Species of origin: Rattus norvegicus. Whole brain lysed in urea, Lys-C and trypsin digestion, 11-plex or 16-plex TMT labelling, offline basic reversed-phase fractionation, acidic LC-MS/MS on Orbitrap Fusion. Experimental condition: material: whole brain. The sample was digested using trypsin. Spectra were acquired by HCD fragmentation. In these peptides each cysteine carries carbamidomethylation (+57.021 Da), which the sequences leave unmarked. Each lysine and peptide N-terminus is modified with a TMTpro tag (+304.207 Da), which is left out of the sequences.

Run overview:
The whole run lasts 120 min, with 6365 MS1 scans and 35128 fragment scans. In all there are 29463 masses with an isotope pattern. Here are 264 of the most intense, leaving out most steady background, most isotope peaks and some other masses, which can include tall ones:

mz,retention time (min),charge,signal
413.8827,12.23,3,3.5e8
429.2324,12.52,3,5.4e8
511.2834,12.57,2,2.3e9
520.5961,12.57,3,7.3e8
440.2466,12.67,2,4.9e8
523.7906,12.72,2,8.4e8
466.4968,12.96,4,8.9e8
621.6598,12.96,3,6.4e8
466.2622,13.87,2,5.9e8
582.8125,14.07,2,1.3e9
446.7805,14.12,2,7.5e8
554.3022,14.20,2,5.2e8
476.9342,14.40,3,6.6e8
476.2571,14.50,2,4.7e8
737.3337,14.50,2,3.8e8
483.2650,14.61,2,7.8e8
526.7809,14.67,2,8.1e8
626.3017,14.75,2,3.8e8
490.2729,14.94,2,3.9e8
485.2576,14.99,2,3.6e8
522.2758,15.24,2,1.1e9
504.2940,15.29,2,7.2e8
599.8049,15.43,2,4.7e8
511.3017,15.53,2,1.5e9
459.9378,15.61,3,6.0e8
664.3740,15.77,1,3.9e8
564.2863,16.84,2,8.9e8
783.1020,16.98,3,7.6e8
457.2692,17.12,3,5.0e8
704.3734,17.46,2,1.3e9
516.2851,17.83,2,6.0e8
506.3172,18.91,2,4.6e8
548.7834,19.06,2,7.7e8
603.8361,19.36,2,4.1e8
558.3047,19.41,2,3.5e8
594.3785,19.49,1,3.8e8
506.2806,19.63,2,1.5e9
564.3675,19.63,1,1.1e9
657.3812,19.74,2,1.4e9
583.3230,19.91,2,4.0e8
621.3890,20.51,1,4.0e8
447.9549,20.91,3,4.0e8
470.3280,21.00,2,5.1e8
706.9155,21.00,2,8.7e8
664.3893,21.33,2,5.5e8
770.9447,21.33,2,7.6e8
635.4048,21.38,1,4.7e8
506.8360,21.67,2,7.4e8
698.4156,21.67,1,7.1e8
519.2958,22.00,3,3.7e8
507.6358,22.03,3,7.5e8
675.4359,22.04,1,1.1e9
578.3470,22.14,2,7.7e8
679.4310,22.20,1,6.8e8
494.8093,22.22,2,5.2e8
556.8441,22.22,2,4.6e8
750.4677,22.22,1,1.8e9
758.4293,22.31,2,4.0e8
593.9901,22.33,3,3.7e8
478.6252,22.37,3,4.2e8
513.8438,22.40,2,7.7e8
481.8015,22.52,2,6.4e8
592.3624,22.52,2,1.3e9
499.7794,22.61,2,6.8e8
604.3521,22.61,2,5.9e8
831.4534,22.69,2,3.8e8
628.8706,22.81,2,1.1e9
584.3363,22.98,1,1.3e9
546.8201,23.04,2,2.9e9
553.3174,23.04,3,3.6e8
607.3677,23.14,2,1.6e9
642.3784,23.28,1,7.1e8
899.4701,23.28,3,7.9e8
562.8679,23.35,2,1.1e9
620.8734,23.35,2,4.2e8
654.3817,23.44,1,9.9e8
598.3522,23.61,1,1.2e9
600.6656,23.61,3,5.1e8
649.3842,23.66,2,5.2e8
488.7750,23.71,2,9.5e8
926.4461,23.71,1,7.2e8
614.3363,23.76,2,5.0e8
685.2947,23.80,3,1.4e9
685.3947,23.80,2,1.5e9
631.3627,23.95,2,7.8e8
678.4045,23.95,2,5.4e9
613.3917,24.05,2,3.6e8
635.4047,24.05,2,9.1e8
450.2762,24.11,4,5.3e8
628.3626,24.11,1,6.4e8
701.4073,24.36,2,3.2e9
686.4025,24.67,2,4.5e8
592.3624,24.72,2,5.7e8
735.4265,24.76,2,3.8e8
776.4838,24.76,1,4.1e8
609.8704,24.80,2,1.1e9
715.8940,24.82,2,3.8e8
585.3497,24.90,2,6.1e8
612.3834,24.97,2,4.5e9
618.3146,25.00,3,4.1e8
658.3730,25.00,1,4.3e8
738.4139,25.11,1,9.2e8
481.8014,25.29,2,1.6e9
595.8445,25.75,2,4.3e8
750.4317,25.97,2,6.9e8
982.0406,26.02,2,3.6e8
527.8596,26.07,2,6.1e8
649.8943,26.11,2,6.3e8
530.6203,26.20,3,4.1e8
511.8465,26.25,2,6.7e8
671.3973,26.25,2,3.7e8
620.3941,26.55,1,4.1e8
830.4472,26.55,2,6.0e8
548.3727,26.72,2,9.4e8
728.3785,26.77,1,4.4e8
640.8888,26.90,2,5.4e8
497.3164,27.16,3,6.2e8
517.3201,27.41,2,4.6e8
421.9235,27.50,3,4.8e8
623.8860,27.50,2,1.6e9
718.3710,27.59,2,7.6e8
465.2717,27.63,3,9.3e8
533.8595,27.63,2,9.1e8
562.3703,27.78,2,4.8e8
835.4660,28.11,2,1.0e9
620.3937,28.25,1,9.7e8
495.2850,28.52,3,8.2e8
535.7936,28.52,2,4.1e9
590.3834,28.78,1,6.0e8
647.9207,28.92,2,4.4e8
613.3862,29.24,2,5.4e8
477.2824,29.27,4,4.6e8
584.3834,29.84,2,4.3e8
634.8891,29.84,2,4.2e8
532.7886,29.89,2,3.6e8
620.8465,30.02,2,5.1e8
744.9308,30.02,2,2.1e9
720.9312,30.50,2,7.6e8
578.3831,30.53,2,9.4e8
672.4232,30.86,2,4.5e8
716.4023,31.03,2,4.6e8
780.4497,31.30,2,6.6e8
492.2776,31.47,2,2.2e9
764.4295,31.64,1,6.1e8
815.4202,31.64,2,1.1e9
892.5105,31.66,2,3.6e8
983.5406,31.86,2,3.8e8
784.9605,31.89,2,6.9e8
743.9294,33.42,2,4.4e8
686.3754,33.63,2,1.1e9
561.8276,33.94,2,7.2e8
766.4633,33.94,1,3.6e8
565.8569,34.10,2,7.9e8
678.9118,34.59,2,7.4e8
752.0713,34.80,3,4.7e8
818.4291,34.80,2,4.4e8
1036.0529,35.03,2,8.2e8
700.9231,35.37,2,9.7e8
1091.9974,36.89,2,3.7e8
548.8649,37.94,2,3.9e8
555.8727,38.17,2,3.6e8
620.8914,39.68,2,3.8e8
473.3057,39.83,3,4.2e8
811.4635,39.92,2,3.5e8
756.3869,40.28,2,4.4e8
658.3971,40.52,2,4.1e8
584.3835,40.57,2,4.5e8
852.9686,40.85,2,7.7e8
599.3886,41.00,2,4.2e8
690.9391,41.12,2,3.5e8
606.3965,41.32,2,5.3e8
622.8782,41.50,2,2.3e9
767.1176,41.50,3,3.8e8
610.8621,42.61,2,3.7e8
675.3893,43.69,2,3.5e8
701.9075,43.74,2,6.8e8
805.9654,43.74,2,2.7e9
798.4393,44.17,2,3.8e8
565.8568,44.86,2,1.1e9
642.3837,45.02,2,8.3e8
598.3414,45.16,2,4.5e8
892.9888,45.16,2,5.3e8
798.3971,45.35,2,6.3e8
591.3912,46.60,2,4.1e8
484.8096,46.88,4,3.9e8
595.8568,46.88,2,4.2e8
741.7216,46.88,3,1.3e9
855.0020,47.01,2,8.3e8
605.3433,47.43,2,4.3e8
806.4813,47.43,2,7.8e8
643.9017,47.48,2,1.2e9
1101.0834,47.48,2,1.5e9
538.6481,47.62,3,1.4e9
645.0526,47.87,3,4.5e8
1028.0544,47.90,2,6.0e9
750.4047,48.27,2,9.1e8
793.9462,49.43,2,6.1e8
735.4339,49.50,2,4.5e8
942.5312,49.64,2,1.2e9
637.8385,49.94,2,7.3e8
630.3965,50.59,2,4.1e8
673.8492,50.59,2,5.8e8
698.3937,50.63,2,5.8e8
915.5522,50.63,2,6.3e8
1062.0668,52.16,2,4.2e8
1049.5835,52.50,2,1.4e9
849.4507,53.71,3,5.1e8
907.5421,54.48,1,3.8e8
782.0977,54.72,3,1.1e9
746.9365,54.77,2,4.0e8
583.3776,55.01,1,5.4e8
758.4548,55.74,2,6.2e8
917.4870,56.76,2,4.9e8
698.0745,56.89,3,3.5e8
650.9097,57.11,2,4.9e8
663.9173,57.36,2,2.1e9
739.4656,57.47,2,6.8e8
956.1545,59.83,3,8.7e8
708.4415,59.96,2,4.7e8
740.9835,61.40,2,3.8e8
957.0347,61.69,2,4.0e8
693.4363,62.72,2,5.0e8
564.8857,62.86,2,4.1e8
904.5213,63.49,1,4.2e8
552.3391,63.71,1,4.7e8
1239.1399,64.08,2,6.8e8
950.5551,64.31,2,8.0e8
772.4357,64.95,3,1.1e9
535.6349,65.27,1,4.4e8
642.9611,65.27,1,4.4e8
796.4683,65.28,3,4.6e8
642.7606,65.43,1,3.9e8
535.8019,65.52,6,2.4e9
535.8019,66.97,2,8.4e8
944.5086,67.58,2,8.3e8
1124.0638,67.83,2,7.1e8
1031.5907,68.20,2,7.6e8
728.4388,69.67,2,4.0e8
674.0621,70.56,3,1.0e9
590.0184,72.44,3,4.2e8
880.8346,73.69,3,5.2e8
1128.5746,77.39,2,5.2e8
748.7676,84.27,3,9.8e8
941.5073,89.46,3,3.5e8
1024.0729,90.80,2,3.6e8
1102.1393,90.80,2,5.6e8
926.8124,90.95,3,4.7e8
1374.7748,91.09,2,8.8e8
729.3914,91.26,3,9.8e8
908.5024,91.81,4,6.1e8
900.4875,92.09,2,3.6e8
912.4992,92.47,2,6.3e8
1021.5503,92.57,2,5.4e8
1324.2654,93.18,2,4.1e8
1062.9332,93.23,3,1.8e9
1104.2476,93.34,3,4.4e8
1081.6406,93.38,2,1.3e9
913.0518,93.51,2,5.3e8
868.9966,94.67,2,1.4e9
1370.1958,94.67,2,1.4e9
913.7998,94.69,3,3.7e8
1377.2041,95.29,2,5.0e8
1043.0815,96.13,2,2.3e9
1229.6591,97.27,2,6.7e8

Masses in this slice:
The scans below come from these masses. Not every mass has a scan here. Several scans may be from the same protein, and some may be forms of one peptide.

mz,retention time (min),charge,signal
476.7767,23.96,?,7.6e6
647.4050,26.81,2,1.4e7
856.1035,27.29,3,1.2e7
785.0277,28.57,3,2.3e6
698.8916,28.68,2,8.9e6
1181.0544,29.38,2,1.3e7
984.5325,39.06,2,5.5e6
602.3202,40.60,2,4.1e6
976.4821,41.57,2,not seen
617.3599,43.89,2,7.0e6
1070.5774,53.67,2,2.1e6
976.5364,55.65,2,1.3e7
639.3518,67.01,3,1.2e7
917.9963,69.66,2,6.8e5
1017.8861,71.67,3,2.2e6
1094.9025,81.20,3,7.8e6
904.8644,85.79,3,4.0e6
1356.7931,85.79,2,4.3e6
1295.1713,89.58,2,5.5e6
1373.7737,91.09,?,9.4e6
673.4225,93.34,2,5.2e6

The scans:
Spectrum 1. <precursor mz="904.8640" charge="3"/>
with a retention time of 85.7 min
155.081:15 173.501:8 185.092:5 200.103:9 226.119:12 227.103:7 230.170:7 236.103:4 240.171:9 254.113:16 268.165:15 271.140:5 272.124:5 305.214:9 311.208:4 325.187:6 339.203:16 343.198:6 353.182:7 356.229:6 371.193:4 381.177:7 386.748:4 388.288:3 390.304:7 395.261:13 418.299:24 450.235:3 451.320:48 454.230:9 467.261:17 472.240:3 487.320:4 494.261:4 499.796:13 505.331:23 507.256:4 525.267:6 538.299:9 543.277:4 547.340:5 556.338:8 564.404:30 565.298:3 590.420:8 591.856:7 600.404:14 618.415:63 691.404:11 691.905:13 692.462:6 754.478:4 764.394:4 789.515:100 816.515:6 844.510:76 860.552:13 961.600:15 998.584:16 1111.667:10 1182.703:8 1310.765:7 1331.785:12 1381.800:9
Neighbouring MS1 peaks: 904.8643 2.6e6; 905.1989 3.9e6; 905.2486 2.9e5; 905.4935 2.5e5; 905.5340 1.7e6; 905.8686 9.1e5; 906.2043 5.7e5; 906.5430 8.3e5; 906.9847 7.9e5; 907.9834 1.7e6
Peak assignments:
y1 +K 451.320
y2 +I 564.404
y3 +Q 692.462
y4 +P 789.515
y4(2+) 395.261
y5 +A 860.552
y6 +T 961.600
y10 1331.785
b1 +I 418.299
b2 +S 505.331
b3 +L 618.415
b5 +PE 844.510
b7 +PG 998.584
b8 +L 1111.667
b9 +A 1182.703
b10 +Q 1310.765
b11 +A 1381.800
y4-NH3(2+) 386.748
b2-H2O 487.320
b3-H2O 600.404
a1 390.304
a3 590.420
a5 816.515
int(PG) 155.081
int(PS) 185.092
int(AQ) 200.103
int(PQ) 226.119
int(PE) 227.103
int(PSS-H2O) 254.113
int(PGL) 268.165
int(AQA) 271.140
int(PSS) 272.124
int(PQI) 339.203
int(PSSV) 371.193
int(PEPG) 381.177
int(PGLAQ) 467.261
int(PSSVT) 472.240
int(PEPGL) 494.261
int(PGLAQA) 538.299
int(PSSVTA) 543.277
int(PEPGLA) 565.298
tag ion 305.214
Match: ISLPEPGLAQAPSSVTAPQIK
Match confidence: 0.99
From: Protein piccolo (Pclo, Q9JKS6)

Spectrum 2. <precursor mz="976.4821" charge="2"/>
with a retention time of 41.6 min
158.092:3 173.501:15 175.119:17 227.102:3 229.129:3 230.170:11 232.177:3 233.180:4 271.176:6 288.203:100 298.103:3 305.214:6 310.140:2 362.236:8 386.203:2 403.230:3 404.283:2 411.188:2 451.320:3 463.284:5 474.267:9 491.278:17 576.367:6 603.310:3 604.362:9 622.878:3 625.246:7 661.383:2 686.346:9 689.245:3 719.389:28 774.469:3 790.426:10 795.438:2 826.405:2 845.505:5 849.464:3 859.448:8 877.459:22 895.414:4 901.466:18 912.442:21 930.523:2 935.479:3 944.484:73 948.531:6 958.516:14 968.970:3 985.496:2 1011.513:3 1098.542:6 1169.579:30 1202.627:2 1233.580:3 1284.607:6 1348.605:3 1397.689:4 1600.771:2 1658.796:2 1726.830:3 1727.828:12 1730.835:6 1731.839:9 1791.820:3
Peak assignments:
y1 +R 175.119
y2 +L 288.203
y3 +D 403.230
y4 +A 474.267
y5 +E 603.310
y11 1233.580
y12 +D 1348.605
b1 +G 362.236
b2 +E 491.278
b3 +I 604.362
b4 +D 719.389
b5 +A 790.426
b6 +S 877.459
b9 +VPE 1202.627
y1-NH3 158.092
y2-NH3 271.176
y3-NH3 386.203
y6-CH4SO 686.346
y8-CH4SO 912.442
y9-CH4SO 1011.513
y10-CH4SO 1098.542
y11-CH4SO 1169.579
y12-CH4SO 1284.607
y13-CH4SO 1397.689
b6-H2O 859.448
b7-H2O 958.516
b13-CH4SO 1600.771
a2 463.284
a3 576.367
a6 849.464
parent-CH4SO(2+) 944.484
int(PE) 227.102
int(PEM[+15.9949]EAD) 689.245
tag ion 305.214
Match: GEIDASVPEM[+15.9949]EADLR
Match confidence: 0.99
From: AHNAK nucleoprotein (Ahnak, A0ABK0LFP9)

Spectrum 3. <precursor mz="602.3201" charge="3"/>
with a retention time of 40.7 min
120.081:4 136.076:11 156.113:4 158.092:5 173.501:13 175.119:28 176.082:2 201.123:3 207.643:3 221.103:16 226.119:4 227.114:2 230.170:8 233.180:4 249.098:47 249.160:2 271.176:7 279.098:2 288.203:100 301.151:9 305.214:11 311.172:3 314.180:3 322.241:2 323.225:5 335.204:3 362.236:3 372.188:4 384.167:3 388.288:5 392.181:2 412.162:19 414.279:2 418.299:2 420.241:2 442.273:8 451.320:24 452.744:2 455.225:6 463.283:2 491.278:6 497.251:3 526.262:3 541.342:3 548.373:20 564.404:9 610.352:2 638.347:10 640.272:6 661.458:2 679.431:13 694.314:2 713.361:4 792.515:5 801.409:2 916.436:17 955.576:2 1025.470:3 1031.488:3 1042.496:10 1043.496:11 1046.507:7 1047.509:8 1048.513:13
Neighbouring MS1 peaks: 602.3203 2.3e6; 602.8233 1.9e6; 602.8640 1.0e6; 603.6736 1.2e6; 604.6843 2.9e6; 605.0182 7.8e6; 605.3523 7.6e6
Peak assignments: none
Match: unknown

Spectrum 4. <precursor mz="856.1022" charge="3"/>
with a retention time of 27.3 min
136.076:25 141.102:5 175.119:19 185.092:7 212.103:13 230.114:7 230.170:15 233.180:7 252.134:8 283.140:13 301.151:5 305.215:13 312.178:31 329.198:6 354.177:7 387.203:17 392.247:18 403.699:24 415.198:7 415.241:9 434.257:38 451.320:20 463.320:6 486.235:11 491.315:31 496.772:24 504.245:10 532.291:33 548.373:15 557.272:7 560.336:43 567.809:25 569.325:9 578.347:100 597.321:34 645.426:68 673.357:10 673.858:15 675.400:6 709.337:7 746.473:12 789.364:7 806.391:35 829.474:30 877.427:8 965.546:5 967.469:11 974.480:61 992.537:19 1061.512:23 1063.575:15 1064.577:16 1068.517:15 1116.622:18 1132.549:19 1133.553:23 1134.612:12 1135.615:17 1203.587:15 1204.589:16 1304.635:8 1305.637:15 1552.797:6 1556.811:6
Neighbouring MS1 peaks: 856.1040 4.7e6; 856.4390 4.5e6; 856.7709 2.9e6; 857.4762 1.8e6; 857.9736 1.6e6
Peak assignments:
y1 +R 175.119
y2 +H 312.178
y7 709.337
y8 +P 806.391
y8(2+) 403.699
y9 +A 877.427
y10 +P 974.480
y11 +S 1061.512
y12 +A 1132.549
y13 +A 1203.587
y14 +T 1304.635
b1 +S 392.247
b2 +V 491.315
b3 +S 578.347
b4 +P 675.400
b6 +PG 829.474
b7 +Y 992.537
b8 +A 1063.575
b9 +A 1134.612
y8-NH3 789.364
b3-H2O 560.336
a2 463.320
int(SP) 185.092
int(PGG) 212.103
int(QT) 230.114
int(PPG) 252.134
int(APGG) 283.140
int(AQT) 301.151
int(PPGY) 415.198
int(PPGYA) 486.235
int(PPGYAA) 557.272
imm(Y) 136.076
tag ion 305.215
b8 13C 1064.577
y12 13C 1133.553
b9 13C 1135.615
y13 13C 1204.589
Match: SVSPPGYAAQTAASPAPGGGPEHR
Match confidence: 0.99
From: Adenylate cyclase type 5 (Adcy5, G3V9G1)
Another precursor seems to contribute: EYPGSETPPK (2+), giving y1 451.320, y2 548.373, b2 597.321, y3 645.426, y4 746.473, b6 967.469, b7 1068.517, y8 1116.622

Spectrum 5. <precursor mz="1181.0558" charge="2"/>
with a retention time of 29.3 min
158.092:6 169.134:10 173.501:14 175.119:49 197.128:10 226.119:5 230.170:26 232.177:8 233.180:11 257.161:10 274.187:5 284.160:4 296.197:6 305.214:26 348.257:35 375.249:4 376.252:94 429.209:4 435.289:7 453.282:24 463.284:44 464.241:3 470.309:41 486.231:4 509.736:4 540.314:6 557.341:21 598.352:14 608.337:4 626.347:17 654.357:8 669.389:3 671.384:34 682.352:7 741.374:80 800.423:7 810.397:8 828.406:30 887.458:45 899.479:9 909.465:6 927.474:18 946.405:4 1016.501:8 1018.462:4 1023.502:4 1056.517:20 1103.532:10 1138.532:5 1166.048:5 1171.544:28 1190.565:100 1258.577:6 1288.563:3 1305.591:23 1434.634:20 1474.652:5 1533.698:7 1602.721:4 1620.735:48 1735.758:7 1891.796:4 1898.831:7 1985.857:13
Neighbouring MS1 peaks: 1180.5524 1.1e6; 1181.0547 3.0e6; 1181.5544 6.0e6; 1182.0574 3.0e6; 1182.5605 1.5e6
Peak assignments:
y1 +R 175.119
y2 +V 274.187
y4 +PV 470.309
y5 +S 557.341
y6 +N 671.384
y7 +E 800.423
y8 +S 887.458
y9 +E 1016.501
y10 +S 1103.532
y11 +S 1190.565
y12 +D 1305.591
y13 +E 1434.634
y14 +V 1533.698
y15 +S 1620.735
y16 +D 1735.758
y17 +Y 1898.831
y18 +S 1985.857
b1 +A 376.252
b2 +S 463.284
b3 +Y 626.347
b4 +D 741.374
b5 +S 828.406
b6 +V 927.474
b7 +E 1056.517
b8 +D 1171.544
b9 +S 1258.577
b11 +SE 1474.652
b15 1891.796
y1-NH3 158.092
y2-NH3 257.161
y4-NH3 453.282
y5-NH3 540.314
y6-NH3 654.357
y12-NH3 1288.563
y15-H2O 1602.721
b3-H2O 608.337
b5-H2O 810.397
b6-H2O 909.465
a1 348.257
a2 435.289
a3 598.352
a6 899.479
int(PV-CO) 169.134
int(PV) 197.128
int(SPV) 284.160
int(PVV) 296.197
tag ion 305.214
Match: ASYDSVEDSSESENSPVVR
Match confidence: 0.99
From: Protein piccolo (Pclo, Q9JKS6)

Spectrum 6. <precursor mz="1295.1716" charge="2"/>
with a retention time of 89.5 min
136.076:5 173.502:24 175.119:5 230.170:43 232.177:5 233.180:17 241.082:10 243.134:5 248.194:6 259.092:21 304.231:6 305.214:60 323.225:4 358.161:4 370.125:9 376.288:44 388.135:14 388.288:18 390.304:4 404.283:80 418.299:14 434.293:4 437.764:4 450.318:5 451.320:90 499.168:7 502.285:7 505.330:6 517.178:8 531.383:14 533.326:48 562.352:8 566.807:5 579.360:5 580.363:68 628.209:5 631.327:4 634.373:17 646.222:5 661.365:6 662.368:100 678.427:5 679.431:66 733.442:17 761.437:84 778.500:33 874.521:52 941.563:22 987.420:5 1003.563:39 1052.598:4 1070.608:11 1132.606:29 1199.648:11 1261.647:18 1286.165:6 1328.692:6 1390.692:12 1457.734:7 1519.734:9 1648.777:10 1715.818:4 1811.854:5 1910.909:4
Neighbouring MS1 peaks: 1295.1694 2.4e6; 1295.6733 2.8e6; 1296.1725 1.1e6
Peak assignments:
y1 +K 451.320
y2 +E 580.363
y3 +V 679.431
y4 +V 778.500
y5 +Y 941.563
y6 +E 1070.608
y7 +E 1199.648
y8 +E 1328.692
y9 +E 1457.734
y11 +EE 1715.818
b1 +V 404.283
b2 +E 533.326
b3 +E 662.368
b4 +V 761.437
b5 +L 874.521
b6 +E 1003.563
b7 +E 1132.606
b8 +E 1261.647
b9 +E 1390.692
b10 +E 1519.734
b11 +E 1648.777
b12 +Y 1811.854
b13 +V 1910.909
y1-NH3 434.293
y2-H2O 562.352
y6-H2O 1052.598
a1 376.288
a2 505.330
a3 634.373
a4 733.442
parent-H2O(2+) 1286.165
int(EE-H2O) 241.082
int(LE) 243.134
int(EE) 259.092
int(EEV) 358.161
int(EEE-H2O) 370.125
int(EEE) 388.135
int(EEEE) 517.178
imm(Y) 136.076
tag ion 305.214
Match: VEEVLEEEEEEYVVEK
Match confidence: 0.99
From: Chromobox 1 (Cbx1, A0A8I5ZM96)

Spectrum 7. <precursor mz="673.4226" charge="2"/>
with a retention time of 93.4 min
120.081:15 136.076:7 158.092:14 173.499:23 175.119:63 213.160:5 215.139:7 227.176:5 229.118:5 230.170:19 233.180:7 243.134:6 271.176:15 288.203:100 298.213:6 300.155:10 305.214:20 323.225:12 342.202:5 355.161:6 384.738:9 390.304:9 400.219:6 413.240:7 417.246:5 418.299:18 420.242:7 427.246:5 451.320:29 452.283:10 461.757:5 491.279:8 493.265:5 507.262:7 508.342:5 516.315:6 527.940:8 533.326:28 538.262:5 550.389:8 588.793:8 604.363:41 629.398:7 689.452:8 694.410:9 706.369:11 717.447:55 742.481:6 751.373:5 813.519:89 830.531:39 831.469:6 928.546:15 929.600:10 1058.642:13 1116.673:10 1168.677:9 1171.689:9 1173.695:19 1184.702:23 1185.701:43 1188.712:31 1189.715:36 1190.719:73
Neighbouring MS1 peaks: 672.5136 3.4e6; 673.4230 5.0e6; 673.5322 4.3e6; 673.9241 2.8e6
Peak assignments:
y1 +R 175.119
y2 +L 288.203
y3 +E 417.246
y4 +V 516.315
y5 +L 629.398
y6 +I 742.481
y7 +A 813.519
y8 +D 928.546
b1 +L 418.299
b2 +D 533.326
b3 +A 604.363
b4 +I 717.447
b5 +L 830.531
b6 +V 929.600
b7 +E 1058.642
y1-NH3 158.092
y2-NH3 271.176
y3-NH3 400.219
a1 390.304
a4 689.452
int(LV) 213.160
int(EL-CO) 215.139
int(IL) 227.176
int(VE) 229.118
int(EL) 243.134
int(AIL) 298.213
int(DAI) 300.155
int(LVE) 342.202
int(DAIL) 413.240
tag ion 305.214
Match: LDAILVELR
Match confidence: 0.99
From: Hexosyltransferase (B3galt6, D3ZQC1)

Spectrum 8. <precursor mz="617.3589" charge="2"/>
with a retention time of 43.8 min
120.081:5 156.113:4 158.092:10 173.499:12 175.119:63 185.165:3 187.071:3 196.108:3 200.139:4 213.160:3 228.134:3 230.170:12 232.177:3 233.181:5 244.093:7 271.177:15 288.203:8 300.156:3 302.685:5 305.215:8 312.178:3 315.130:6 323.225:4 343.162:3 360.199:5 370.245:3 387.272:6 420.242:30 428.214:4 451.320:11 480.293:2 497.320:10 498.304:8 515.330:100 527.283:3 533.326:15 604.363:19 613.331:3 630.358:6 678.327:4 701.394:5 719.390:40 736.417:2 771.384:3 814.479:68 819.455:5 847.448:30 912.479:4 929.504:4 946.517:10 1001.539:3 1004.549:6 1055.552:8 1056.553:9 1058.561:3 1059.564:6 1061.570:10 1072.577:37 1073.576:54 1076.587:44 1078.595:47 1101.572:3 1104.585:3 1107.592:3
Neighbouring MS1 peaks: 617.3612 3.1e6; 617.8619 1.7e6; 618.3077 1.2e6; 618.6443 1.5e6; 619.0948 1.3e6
Peak assignments:
y1 +R 175.119
y2 +L 288.203
y3 +V 387.272
y4 +Q 515.330
y5 +D 630.358
y6 +A 701.394
y7 +L 814.479
b1 +D 420.242
b2 +L 533.326
b3 +A 604.363
b4 +D 719.390
b5 +Q 847.448
b6 +V 946.517
y1-NH3 158.092
y2-NH3 271.177
y3-NH3 370.245
y4-H2O 497.320
y4-NH3 498.304
y5-NH3 613.331
a5 819.455
int(VL-CO) 185.165
int(AD) 187.071
int(QV-CO) 200.139
int(VL) 213.160
int(QV) 228.134
int(DQ) 244.093
int(LAD) 300.156
int(ADQ) 315.130
int(DQV) 343.162
int(LADQ) 428.214
tag ion 305.215
Match: DLADQVLR
Match confidence: 0.99
From: Rho guanine nucleotide exchange factor 37 (Arhgef37, A1IGU3)

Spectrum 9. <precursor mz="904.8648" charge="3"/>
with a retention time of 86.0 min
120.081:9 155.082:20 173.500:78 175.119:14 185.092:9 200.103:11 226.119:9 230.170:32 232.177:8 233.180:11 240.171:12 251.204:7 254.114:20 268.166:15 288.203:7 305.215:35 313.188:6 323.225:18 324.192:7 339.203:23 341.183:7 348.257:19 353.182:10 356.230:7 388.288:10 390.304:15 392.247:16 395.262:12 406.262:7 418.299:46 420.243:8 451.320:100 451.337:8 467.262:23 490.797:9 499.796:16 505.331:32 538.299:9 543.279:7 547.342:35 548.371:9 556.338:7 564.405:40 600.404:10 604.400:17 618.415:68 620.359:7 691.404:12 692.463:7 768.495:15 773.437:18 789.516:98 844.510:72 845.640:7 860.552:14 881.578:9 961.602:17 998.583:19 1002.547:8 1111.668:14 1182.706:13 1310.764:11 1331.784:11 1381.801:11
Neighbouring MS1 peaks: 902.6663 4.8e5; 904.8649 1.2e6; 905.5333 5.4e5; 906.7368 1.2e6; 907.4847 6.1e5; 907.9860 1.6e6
Same precursor as scan 1 and at about the same time. Shared peaks include that scan's y1, y2, y3, y4, y4(2+), y5, y6 and y10.
Peak assignments:
y1 +K 451.320
y2 +I 564.405
y3 +Q 692.463
y4 +P 789.516
y4(2+) 395.262
y5 +A 860.552
y6 +T 961.602
y10 1331.784
b1 +I 418.299
b2 +S 505.331
b3 +L 618.415
b5 +PE 844.510
b7 +PG 998.583
b8 +L 1111.668
b9 +A 1182.706
b10 +Q 1310.764
b11 +A 1381.801
b3-H2O 600.404
a1 390.304
int(PG) 155.082
int(PS) 185.092
int(AQ) 200.103
int(PQ) 226.119
int(PGL) 268.166
int(LAQ) 313.188
int(PQI) 339.203
int(PGLAQ) 467.262
int(PGLAQA) 538.299
int(PSSVTA) 543.279
tag ion 305.215
Match: ISLPEPGLAQAPSSVTAPQIK
Match confidence: 0.99
From: Protein piccolo (Pclo, Q9JKS6)

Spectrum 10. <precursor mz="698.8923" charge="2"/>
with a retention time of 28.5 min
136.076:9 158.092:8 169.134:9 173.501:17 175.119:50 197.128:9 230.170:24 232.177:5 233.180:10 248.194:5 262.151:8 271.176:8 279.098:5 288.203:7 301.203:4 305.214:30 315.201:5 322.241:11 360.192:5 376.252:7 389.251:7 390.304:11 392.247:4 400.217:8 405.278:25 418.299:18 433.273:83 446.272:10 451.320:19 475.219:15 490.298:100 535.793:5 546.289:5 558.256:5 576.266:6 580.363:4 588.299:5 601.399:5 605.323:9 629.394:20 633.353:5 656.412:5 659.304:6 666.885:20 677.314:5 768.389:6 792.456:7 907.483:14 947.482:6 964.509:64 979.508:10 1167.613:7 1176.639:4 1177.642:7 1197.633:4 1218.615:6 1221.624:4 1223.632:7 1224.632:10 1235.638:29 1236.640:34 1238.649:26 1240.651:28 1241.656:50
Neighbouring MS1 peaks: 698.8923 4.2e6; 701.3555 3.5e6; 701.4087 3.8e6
Peak assignments:
y1 +R 175.119
y2 +I 288.203
y3 +T 389.251
y4 +T 490.298
y5 +D 605.323
y6 +Y 768.389
y8 +PV 964.509
b1 +Q 433.273
b3 +PV 629.394
b4 +Y 792.456
b5 +D 907.483
y1-NH3 158.092
y2-NH3 271.176
y5-NH3 588.299
y8-NH3 947.482
a1 405.278
a3 601.399
int(PV-CO) 169.134
int(PV) 197.128
int(YD) 279.098
int(PVY) 360.192
int(PVYD) 475.219
int(PVYDT) 576.266
int(PVYDTT) 677.314
imm(Y) 136.076
tag ion 305.214
Match: QPVYDTTIR
Match confidence: 0.99
From: Microtubule-actin cross-linking factor 1 (Macf1, D3ZHV2)

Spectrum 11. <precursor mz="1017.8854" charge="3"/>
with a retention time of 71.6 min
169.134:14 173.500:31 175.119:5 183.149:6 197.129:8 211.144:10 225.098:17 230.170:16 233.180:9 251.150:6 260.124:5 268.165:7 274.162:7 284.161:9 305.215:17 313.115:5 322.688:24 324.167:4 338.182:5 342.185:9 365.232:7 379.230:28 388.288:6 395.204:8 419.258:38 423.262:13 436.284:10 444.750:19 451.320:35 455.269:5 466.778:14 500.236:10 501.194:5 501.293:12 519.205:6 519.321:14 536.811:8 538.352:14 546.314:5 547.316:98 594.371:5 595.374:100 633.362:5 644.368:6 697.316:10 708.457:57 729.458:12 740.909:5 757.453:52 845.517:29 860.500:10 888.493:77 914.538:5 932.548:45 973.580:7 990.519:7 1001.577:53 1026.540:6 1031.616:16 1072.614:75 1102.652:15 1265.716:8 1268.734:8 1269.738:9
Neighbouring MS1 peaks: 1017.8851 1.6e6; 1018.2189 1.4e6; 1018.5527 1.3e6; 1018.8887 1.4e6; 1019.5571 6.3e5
Peak assignments:
y1 +K 451.320
y2 +S 538.352
y3 +G 595.374
y4 +L 708.457
y5 +H 845.517
y5(2+) 423.262
y6 +S 932.548
y6(2+) 466.778
y7 +V 1031.616
y8 +A 1102.652
y9 +Y 1265.716
y9(2+) 633.362
y11(2+) +NT 740.909
y16(2+) 990.519
b1 +N 419.258
b2 +Q 547.316
b3 +P 644.368
b4 +L 757.453
b5 +M 888.493
b6 +I 1001.577
b7 +A 1072.614
b9 +PV 1268.734
y6-H2O 914.538
a2 519.321
a4 729.458
a5 860.500
a6 973.580
int(PV-CO) 169.134
int(PL-CO) 183.149
int(PV) 197.129
int(PL) 211.144
int(SH) 225.098
int(HL) 251.150
int(APV) 268.165
int(PVS) 284.161
int(VSH) 324.167
int(SHL) 338.182
int(PLM) 342.185
int(AVSH) 395.204
int(PLMI) 455.269
int(PVSTD) 500.236
tag ion 305.215
b9 13C 1269.738
Match: NQPLMIAPVSTDNTYAVSHLGSK
Match confidence: 0.99
From: Protein piccolo (Pclo, Q9JKS6)

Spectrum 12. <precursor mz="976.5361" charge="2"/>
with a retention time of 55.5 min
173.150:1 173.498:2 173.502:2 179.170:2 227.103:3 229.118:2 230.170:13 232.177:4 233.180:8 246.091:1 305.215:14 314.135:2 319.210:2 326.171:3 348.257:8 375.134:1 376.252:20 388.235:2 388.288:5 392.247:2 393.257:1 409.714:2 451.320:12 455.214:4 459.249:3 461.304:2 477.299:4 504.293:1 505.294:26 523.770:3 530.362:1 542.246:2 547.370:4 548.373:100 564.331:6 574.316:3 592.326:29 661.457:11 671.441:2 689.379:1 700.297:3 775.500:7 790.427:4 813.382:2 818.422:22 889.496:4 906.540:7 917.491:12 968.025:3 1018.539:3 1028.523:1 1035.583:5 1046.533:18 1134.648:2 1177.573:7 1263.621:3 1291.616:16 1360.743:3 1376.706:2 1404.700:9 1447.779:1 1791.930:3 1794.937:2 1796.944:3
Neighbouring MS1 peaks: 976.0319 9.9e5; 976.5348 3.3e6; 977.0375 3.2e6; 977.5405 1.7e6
Peak assignments:
y1 +K 451.320
y2 +P 548.373
y3 +L 661.457
y4 +N 775.500
y5 +M 906.540
y6 +E 1035.583
y7 +V 1134.648
y9 +PE 1360.743
y10 +S 1447.779
b1 +A 376.252
b2 +E 505.294
b3 +S 592.326
b4 +P 689.379
b5 +E 818.422
b6 +V 917.491
b7 +E 1046.533
b8 +M 1177.573
b9 +N 1291.616
b10 +L 1404.700
y2-H2O 530.362
b3-H2O 574.316
b7-H2O 1028.523
a1 348.257
a2 477.299
a3 564.331
a5 790.427
a6 889.496
a7 1018.539
a9 1263.621
a10 1376.706
parent-NH3(2+) 968.025
int(PE) 227.103
int(EV) 229.118
int(MN) 246.091
int(ESP) 314.135
int(PEV) 326.171
int(EMN) 375.134
int(PEVE) 455.214
int(PEVEMN) 700.297
tag ion 305.215
Match: AESPEVEMNLPK
Match confidence: 0.99
From: AHNAK nucleoprotein (Ahnak, A0ABK0LFP9)

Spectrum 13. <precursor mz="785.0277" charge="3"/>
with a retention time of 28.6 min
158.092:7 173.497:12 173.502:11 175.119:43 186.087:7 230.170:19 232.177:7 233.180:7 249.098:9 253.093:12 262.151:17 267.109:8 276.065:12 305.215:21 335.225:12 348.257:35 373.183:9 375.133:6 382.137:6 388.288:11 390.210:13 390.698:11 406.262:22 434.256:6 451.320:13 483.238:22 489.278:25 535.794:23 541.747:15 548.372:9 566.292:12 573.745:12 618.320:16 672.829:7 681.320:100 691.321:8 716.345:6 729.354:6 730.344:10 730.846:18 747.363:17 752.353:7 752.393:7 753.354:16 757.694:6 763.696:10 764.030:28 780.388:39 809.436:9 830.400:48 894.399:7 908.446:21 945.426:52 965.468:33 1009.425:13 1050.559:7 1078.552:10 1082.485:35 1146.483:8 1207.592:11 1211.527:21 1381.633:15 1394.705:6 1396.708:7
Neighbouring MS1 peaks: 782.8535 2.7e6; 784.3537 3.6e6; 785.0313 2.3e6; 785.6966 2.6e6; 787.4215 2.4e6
Peak assignments:
y1 +R 175.119
y3 +NT 390.210
y4 +V 489.278
y5 +E 618.320
y6 +E 747.363
y7 +M[+15.9949] 894.399
y8 +D 1009.425
y9 +H 1146.483
y9(2+) 573.745
b1 +T 406.262
b2 +C 566.292
b3 +D 681.320
b4 +V 780.388
b5 +Q 908.446
b6 +G 965.468
b7 +L 1078.552
b8 +E 1207.592
b9(2+) +H 672.829
b10(2+) +D 730.344
y1-NH3 158.092
y3-NH3 373.183
y6-H2O 729.354
y7-CH4SO 830.400
y8-CH4SO 945.426
y9-CH4SO 1082.485
y9-CH4SO(2+) 541.747
y10-CH4SO 1211.527
y12-CH4SO 1381.633
a4 752.393
a7 1050.559
parent-CH4SO(3+) 763.696
int(QG) 186.087
int(EH-H2O) 249.098
int(HD) 253.093
int(EH) 267.109
int(CD) 276.065
int(CDV) 375.133
int(EHD) 382.137
tag ion 305.215
b10(2+) 13C 730.846
Match: TCDVQGLEHDM[+15.9949]EEVNTR
Match confidence: 0.99
From: Microtubule-actin cross-linking factor 1 (Macf1, D3ZHV2)

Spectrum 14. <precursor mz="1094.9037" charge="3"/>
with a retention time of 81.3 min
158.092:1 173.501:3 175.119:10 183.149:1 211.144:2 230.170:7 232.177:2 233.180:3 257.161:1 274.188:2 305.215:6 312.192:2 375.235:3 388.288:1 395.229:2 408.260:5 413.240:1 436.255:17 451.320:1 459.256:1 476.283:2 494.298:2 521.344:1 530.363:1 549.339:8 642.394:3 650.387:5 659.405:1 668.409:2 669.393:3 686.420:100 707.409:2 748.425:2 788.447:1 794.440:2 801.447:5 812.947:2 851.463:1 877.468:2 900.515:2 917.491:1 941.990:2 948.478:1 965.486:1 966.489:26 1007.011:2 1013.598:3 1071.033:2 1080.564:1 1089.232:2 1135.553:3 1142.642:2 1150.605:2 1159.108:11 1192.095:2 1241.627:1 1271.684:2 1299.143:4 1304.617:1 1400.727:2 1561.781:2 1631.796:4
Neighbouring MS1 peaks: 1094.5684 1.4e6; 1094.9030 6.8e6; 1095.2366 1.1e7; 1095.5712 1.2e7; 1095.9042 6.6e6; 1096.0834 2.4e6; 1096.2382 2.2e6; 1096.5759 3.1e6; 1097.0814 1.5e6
Peak assignments:
y1 +R 175.119
y2 +V 274.188
y3 +T 375.235
y4 +T 476.283
y6 +PL 686.420
y7 +D 801.447
y8 +V 900.515
y9 +L 1013.598
y10 +E 1142.642
y11 +E 1271.684
y12 +E 1400.727
y17(2+) 1159.108
b1 +M 436.255
b2 +L 549.339
b3 +T 650.387
b4 +G 707.409
b5 +S 794.440
b6 +G 851.463
b7 +D 966.489
b9(2+) +PK 748.425
b10(2+) +E 812.947
b11(2+) +E 877.468
b12(2+) +E 941.990
b14(2+) +EE 1071.033
b15(2+) +E 1135.553
b16(2+) +L 1192.095
b17(2+) +V 1241.627
b18(2+) +D 1299.143
y1-NH3 158.092
y2-NH3 257.161
y4-NH3 459.256
y6-H2O 668.409
y6-NH3 669.393
y17-NH3(2+) 1150.605
b7-H2O 948.478
a1 408.260
a2 521.344
parent-NH3(3+) 1089.232
int(PL-CO) 183.149
int(PL) 211.144
int(PLT) 312.192
int(PLTT) 413.240
int(PK) 530.363
int(PKE) 659.405
int(PKEE) 788.447
int(PKEEE) 917.491
tag ion 305.215
Match: MLTGSGDPKEEEEEELVDPLTTVR
Match confidence: 0.99
From: Cytochrome b-c1 complex subunit 6, mitochondrial (Uqcrh, Q5M9I5)

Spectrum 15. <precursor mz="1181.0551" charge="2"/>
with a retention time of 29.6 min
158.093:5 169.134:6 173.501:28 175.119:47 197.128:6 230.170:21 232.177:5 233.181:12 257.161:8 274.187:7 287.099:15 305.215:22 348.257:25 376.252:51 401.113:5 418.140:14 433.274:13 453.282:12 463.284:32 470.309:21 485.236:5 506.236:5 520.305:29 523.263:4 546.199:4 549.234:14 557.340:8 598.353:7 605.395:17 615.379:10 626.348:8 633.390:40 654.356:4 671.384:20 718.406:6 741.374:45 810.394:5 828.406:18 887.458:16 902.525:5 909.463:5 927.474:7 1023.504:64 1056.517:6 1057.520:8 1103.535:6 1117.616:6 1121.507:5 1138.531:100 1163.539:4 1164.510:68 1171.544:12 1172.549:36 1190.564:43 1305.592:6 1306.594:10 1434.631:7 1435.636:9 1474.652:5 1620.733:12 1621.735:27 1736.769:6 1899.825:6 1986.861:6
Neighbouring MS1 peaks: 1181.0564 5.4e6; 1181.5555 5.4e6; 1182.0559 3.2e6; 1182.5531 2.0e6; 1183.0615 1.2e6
Same precursor as scan 5 and at about the same time. The peaks in common include scan 5's y5, y6, y8, y10, y11, y12, y13 and y15.
Peak assignments:
y1 +R 175.119
y2 +V 274.187
y4 +PV 470.309
y5 +S 557.340
y6 +N 671.384
y8 +SE 887.458
y10 +SE 1103.535
y11 +S 1190.564
y12 +D 1305.592
y13 +E 1434.631
y15 +SV 1620.733
b1 +A 376.252
b2 +S 463.284
b3 +Y 626.348
b4 +D 741.374
b5 +S 828.406
b6 +V 927.474
b7 +E 1056.517
b8 +D 1171.544
b11 +SSE 1474.652
y1-NH3 158.093
y2-NH3 257.161
y4-NH3 453.282
y6-NH3 654.356
b5-H2O 810.394
b6-H2O 909.463
a1 348.257
a3 598.353
parent-NH3(2+) 1172.549
int(PV-CO) 169.134
int(PV) 197.128
tag ion 305.215
y12 13C 1306.594
y13 13C 1435.636
Match: ASYDSVEDSSESENSPVVR
Match confidence: 0.99
From: Protein piccolo (Pclo, Q9JKS6)

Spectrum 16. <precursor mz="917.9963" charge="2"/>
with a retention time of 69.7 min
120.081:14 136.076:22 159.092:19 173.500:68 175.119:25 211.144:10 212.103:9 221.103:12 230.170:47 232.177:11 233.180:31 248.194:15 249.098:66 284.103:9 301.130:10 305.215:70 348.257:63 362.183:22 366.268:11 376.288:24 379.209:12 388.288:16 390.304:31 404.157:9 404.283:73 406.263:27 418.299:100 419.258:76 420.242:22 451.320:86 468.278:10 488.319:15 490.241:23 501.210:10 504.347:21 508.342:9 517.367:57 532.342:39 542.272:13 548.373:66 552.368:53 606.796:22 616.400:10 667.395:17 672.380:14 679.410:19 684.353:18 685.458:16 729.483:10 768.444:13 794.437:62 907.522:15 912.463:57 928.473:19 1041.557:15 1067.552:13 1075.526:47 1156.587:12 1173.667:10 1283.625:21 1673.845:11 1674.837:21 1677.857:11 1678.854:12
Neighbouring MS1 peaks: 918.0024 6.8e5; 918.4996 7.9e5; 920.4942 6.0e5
Peak assignments:
y1 +K 451.320
y2 +T 552.368
y3 +D 667.395
y4 +T 768.444
y5 +C 928.473
y6 +L 1041.557
y7 +D 1156.587
b1 +N 419.258
b2 +I 532.342
b3 +F 679.410
b4 +D 794.437
b5 +L 907.522
b6 +C 1067.552
b8 +TD 1283.625
a2 504.347
imm(F) 120.081
tag ion 305.215
Match: NIFDLCTDTK
Match confidence: 0.99
From: DDB1 and CUL4 associated factor 1 (Dcaf1, A0ABK0LL35)

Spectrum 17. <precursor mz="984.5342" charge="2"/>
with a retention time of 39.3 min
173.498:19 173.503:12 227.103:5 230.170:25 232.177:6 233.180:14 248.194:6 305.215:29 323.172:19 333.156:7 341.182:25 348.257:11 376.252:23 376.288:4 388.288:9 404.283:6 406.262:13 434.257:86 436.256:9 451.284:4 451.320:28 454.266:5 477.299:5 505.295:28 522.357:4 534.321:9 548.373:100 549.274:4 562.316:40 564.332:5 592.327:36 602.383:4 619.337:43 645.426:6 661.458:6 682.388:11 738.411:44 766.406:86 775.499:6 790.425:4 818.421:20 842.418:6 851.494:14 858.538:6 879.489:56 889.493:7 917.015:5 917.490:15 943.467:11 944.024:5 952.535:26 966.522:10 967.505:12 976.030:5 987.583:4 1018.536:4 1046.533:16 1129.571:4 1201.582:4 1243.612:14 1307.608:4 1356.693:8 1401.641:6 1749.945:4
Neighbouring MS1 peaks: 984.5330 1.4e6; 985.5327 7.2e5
Relative to scan 12, this peptide measures about 16.00 Da heavier. The peaks in common include that scan's b3, b5, b6, b7, y1, y2, y3 and y4. Shifted by that mass: that scan's b9 to 1307.608.
Peak assignments:
y1 +K 451.320
y2 +P 548.373
y3 +L 661.458
y4 +N 775.499
b1 +A 376.252
b2 +E 505.295
b3 +S 592.327
b5 +PE 818.421
b6 +V 917.490
b7 +E 1046.533
b9 +M[+15.9949]N 1307.608
y5-CH4SO 858.538
y6-CH4SO 987.583
b8-CH4SO 1129.571
b9-CH4SO 1243.612
b10-CH4SO 1356.693
a1 348.257
a2 477.299
a3 564.332
a5 790.425
a6 889.493
a7 1018.536
parent-CH4SO(2+) 952.535
tag ion 305.215
Match: AESPEVEM[+15.9949]NLPK
Match confidence: 0.99
From: AHNAK nucleoprotein (Ahnak, A0ABK0LFP9)

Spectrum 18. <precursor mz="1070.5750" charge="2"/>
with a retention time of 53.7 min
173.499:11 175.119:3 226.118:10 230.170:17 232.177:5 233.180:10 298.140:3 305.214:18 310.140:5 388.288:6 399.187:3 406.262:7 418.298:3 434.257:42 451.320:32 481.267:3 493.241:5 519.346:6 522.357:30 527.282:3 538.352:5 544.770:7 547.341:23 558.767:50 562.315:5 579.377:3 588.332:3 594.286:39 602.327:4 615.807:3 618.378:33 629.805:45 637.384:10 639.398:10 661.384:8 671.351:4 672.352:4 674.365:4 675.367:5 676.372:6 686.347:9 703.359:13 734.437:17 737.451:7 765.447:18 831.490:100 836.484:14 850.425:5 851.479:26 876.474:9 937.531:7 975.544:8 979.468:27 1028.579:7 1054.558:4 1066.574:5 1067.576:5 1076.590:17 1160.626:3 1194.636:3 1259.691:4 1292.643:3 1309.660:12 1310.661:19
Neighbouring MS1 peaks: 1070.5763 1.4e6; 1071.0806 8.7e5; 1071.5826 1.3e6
Peak assignments:
y1 +K 451.320
y2 +A 522.357
y3 +D 637.384
y4 +P 734.437
y5 +P 831.490
b1 +E 434.257
b2 +L 547.341
b3 +A 618.378
b4 +F 765.447
b5 +A 836.484
b6 +T 937.531
b7 +E 1066.574
b8 +Q 1194.636
b9 +D 1309.660
b9-NH3 1292.643
a1 406.262
a2 519.346
a4 737.451
int(DPP) 310.140
tag ion 305.214
b7 13C 1067.576
b9 13C 1310.661
Match: ELAFATEQDPPDAK
Match confidence: 0.99
From: Dedicator of cytokinesis 6 (Dock6, A0A8I6ANH8)

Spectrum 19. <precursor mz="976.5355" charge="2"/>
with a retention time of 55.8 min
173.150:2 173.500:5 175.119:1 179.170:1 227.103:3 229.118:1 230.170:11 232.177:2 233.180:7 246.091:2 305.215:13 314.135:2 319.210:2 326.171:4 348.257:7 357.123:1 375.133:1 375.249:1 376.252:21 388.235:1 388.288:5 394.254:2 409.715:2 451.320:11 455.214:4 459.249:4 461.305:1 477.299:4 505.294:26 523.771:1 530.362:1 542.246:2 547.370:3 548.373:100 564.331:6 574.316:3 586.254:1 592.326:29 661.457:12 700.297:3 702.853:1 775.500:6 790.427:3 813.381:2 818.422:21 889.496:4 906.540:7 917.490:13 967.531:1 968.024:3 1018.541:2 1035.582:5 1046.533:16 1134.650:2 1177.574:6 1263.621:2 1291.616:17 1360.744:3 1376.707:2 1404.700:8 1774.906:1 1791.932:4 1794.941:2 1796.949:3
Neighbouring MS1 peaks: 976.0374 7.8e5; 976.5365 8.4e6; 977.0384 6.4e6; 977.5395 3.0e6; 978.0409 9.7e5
The same precursor as scan 12 and at about the same time. The peaks in common include that scan's y1, y2, y3, y4, y5, y6, y7 and y9.
Peak assignments:
y1 +K 451.320
y2 +P 548.373
y3 +L 661.457
y4 +N 775.500
y5 +M 906.540
y6 +E 1035.582
y7 +V 1134.650
y9 +PE 1360.744
b1 +A 376.252
b2 +E 505.294
b3 +S 592.326
b5 +PE 818.422
b6 +V 917.490
b7 +E 1046.533
b8 +M 1177.574
b9 +N 1291.616
b10 +L 1404.700
y2-H2O 530.362
b3-H2O 574.316
a1 348.257
a2 477.299
a3 564.331
a5 790.427
a6 889.496
a7 1018.541
a9 1263.621
a10 1376.707
parent-H2O(2+) 967.531
parent-NH3(2+) 968.024
int(PE) 227.103
int(EV) 229.118
int(MN) 246.091
int(ESP) 314.135
int(PEV) 326.171
int(EMN-H2O) 357.123
int(EMN) 375.133
int(PEVE) 455.214
int(PEVEM) 586.254
int(PEVEMN) 700.297
tag ion 305.215
Match: AESPEVEMNLPK
Match confidence: 0.99
From: AHNAK nucleoprotein (Ahnak, A0ABK0LFP9)

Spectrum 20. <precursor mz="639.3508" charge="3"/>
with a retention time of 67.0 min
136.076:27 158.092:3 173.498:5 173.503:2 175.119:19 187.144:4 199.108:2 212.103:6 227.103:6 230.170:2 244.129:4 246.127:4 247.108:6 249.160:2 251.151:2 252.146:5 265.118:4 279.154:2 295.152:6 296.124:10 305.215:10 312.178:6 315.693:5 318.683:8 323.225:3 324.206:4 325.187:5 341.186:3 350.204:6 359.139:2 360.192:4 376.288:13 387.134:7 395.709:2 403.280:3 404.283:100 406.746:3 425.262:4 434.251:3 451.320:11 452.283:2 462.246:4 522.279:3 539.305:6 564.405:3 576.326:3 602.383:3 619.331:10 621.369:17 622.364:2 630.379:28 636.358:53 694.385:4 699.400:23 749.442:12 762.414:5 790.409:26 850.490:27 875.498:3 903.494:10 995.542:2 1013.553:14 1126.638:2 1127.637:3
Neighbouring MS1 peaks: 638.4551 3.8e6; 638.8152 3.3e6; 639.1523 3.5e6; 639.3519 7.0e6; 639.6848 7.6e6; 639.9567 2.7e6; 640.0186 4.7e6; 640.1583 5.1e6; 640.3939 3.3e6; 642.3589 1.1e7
Peak assignments:
y1 +R 175.119
y2 +H 312.178
y3 +L 425.262
y4 +N 539.305
y5 +P 636.358
y5(2+) 318.683
y6 +L 749.442
y7 +T 850.490
y8 +Y 1013.553
y9 +L 1126.638
b1 +V 404.283
b3 +PE 630.379
b4 +C 790.409
b5 +L 903.494
y1-NH3 158.092
y2-NH3 295.152
y4-NH3 522.279
y5-NH3 619.331
y8-H2O 995.542
a1 376.288
a3 602.383
a4 762.414
a5 875.498
int(PE-CO) 199.108
int(PN) 212.103
int(PE) 227.103
int(YT-H2O) 247.108
int(LH) 251.151
int(YT) 265.118
int(LPN) 325.187
int(PEC) 387.134
int(PNLH) 462.246
imm(Y) 136.076
tag ion 305.215
y9 13C 1127.637
Match: VPECLYTLPNLHR
Match confidence: 0.99
From: Protein flightless-1 homolog (Flii, Q5RKI5)

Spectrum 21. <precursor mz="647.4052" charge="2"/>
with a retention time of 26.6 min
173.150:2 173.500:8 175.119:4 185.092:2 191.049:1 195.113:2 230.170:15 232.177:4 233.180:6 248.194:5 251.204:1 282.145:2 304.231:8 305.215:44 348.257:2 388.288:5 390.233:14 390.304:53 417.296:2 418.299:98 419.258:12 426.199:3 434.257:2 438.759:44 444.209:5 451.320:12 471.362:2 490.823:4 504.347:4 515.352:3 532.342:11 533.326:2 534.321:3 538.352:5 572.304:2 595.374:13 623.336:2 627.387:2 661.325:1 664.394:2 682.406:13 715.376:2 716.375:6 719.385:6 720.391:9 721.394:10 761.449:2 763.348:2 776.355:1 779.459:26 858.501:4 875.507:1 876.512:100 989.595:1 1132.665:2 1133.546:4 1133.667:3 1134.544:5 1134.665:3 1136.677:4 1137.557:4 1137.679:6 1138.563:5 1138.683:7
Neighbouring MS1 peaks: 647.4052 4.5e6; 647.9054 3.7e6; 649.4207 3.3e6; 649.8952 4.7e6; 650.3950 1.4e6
Peak assignments:
y1 +K 451.320
y2 +S 538.352
y3 +G 595.374
y4 +S 682.406
y5 +P 779.459
y5(2+) 390.233
y6 +P 876.512
y6(2+) 438.759
b1 +L 418.299
b2 +P 515.352
y4-H2O 664.394
y5-H2O 761.449
y6-H2O 858.501
a1 390.304
int(PS) 185.092
int(PP) 195.113
int(PPS) 282.145
int(PPSGS) 426.199
tag ion 305.215
Match: LPPSGSK
Match confidence: 0.90
From: Vesicular inhibitory amino acid transporter (Slc32a1, O35458)

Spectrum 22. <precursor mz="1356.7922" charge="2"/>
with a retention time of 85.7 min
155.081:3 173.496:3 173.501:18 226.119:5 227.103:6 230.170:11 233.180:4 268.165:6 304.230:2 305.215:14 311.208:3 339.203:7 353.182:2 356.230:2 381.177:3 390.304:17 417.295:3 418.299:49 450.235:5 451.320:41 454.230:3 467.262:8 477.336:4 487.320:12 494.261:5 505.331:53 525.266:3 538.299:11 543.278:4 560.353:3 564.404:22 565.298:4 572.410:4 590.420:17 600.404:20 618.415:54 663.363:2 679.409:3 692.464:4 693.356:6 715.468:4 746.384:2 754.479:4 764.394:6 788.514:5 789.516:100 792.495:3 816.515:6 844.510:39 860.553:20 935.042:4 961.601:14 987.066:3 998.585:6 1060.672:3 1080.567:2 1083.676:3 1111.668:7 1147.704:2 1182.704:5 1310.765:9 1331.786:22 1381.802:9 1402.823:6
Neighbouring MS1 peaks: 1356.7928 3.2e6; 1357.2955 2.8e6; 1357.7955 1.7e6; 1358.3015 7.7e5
The same neutral mass as scan 1, in a different charge state and at about the same time. Recurring here: that scan's b11, y1, y2, y3, y4, y5, y6 and y10.
Peak assignments:
y1 +K 451.320
y2 +I 564.404
y3 +Q 692.464
y4 +P 789.516
y5 +A 860.553
y6 +T 961.601
y7 +V 1060.672
y8 +S 1147.704
y10 +PS 1331.786
y11 +A 1402.823
y16(2+) 935.042
b1 +I 418.299
b2 +S 505.331
b3 +L 618.415
b4 +P 715.468
b5 +E 844.510
b7 +PG 998.585
b8 +L 1111.668
b9 +A 1182.704
b10 +Q 1310.765
b11 +A 1381.802
b2-H2O 487.320
b3-H2O 600.404
a1 390.304
a2 477.336
a3 590.420
a5 816.515
a8 1083.676
int(PG) 155.081
int(PQ) 226.119
int(PE) 227.103
int(PGL) 268.165
int(PQI) 339.203
int(PEPG) 381.177
int(PGLAQ) 467.262
int(PEPGL) 494.261
int(PGLAQA) 538.299
int(PSSVTA) 543.278
int(PEPGLA) 565.298
tag ion 305.215
Match: ISLPEPGLAQAPSSVTAPQIK
Match confidence: 0.99
From: Protein piccolo (Pclo, Q9JKS6)

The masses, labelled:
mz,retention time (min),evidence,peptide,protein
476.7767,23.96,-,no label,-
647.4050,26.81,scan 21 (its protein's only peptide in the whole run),LPPSGSK,Slc32a1 (rests on one peptide)
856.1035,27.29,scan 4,SVSPPGYAAQTAASPAPGGGPEHR,Adcy5
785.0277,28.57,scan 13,TCDVQGLEHDM[+15.9949]EEVNTR,Macf1
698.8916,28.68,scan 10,QPVYDTTIR,Macf1
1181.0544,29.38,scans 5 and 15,ASYDSVEDSSESENSPVVR,Pclo
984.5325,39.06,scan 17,AESPEVEM[+15.9949]NLPK,Ahnak
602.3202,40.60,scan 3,no label,-
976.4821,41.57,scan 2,GEIDASVPEM[+15.9949]EADLR,Ahnak
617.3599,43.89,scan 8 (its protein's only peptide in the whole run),DLADQVLR,Arhgef37 (rests on one peptide)
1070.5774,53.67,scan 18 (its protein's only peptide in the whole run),ELAFATEQDPPDAK,Dock6 (rests on one peptide)
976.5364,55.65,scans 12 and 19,AESPEVEMNLPK,Ahnak
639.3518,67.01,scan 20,VPECLYTLPNLHR,Flii
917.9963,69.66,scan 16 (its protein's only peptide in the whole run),NIFDLCTDTK,Dcaf1 (rests on one peptide)
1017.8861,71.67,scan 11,NQPLMIAPVSTDNTYAVSHLGSK,Pclo
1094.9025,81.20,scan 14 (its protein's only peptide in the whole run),MLTGSGDPKEEEEEELVDPLTTVR,Uqcrh (rests on one peptide)
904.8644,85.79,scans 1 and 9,ISLPEPGLAQAPSSVTAPQIK,Pclo
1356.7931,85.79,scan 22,ISLPEPGLAQAPSSVTAPQIK,Pclo
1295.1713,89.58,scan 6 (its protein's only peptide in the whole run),VEEVLEEEEEEYVVEK,Cbx1 (rests on one peptide)
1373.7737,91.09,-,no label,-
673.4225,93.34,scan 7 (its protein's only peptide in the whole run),LDAILVELR,B3galt6 (rests on one peptide)

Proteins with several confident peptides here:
- Scans 1, 5, 9, 11, 15 and 22: 3 peptides of Protein piccolo (Pclo, Q9JKS6). These scans cover residues 1455-1473, 2279-2299 and 3929-3951 of its 5085 residues.
- Scans 2, 12, 17 and 19: 2 peptides of AHNAK nucleoprotein (Ahnak, A0ABK0LFP9). These scans cover residues 922-933 and 1939-1953 of its 5678 residues.
- Scans 10 and 13: 2 peptides of Microtubule-actin cross-linking factor 1 (Macf1, D3ZHV2). These scans cover residues 3241-3257 and 4647-4655 of its 5430 residues.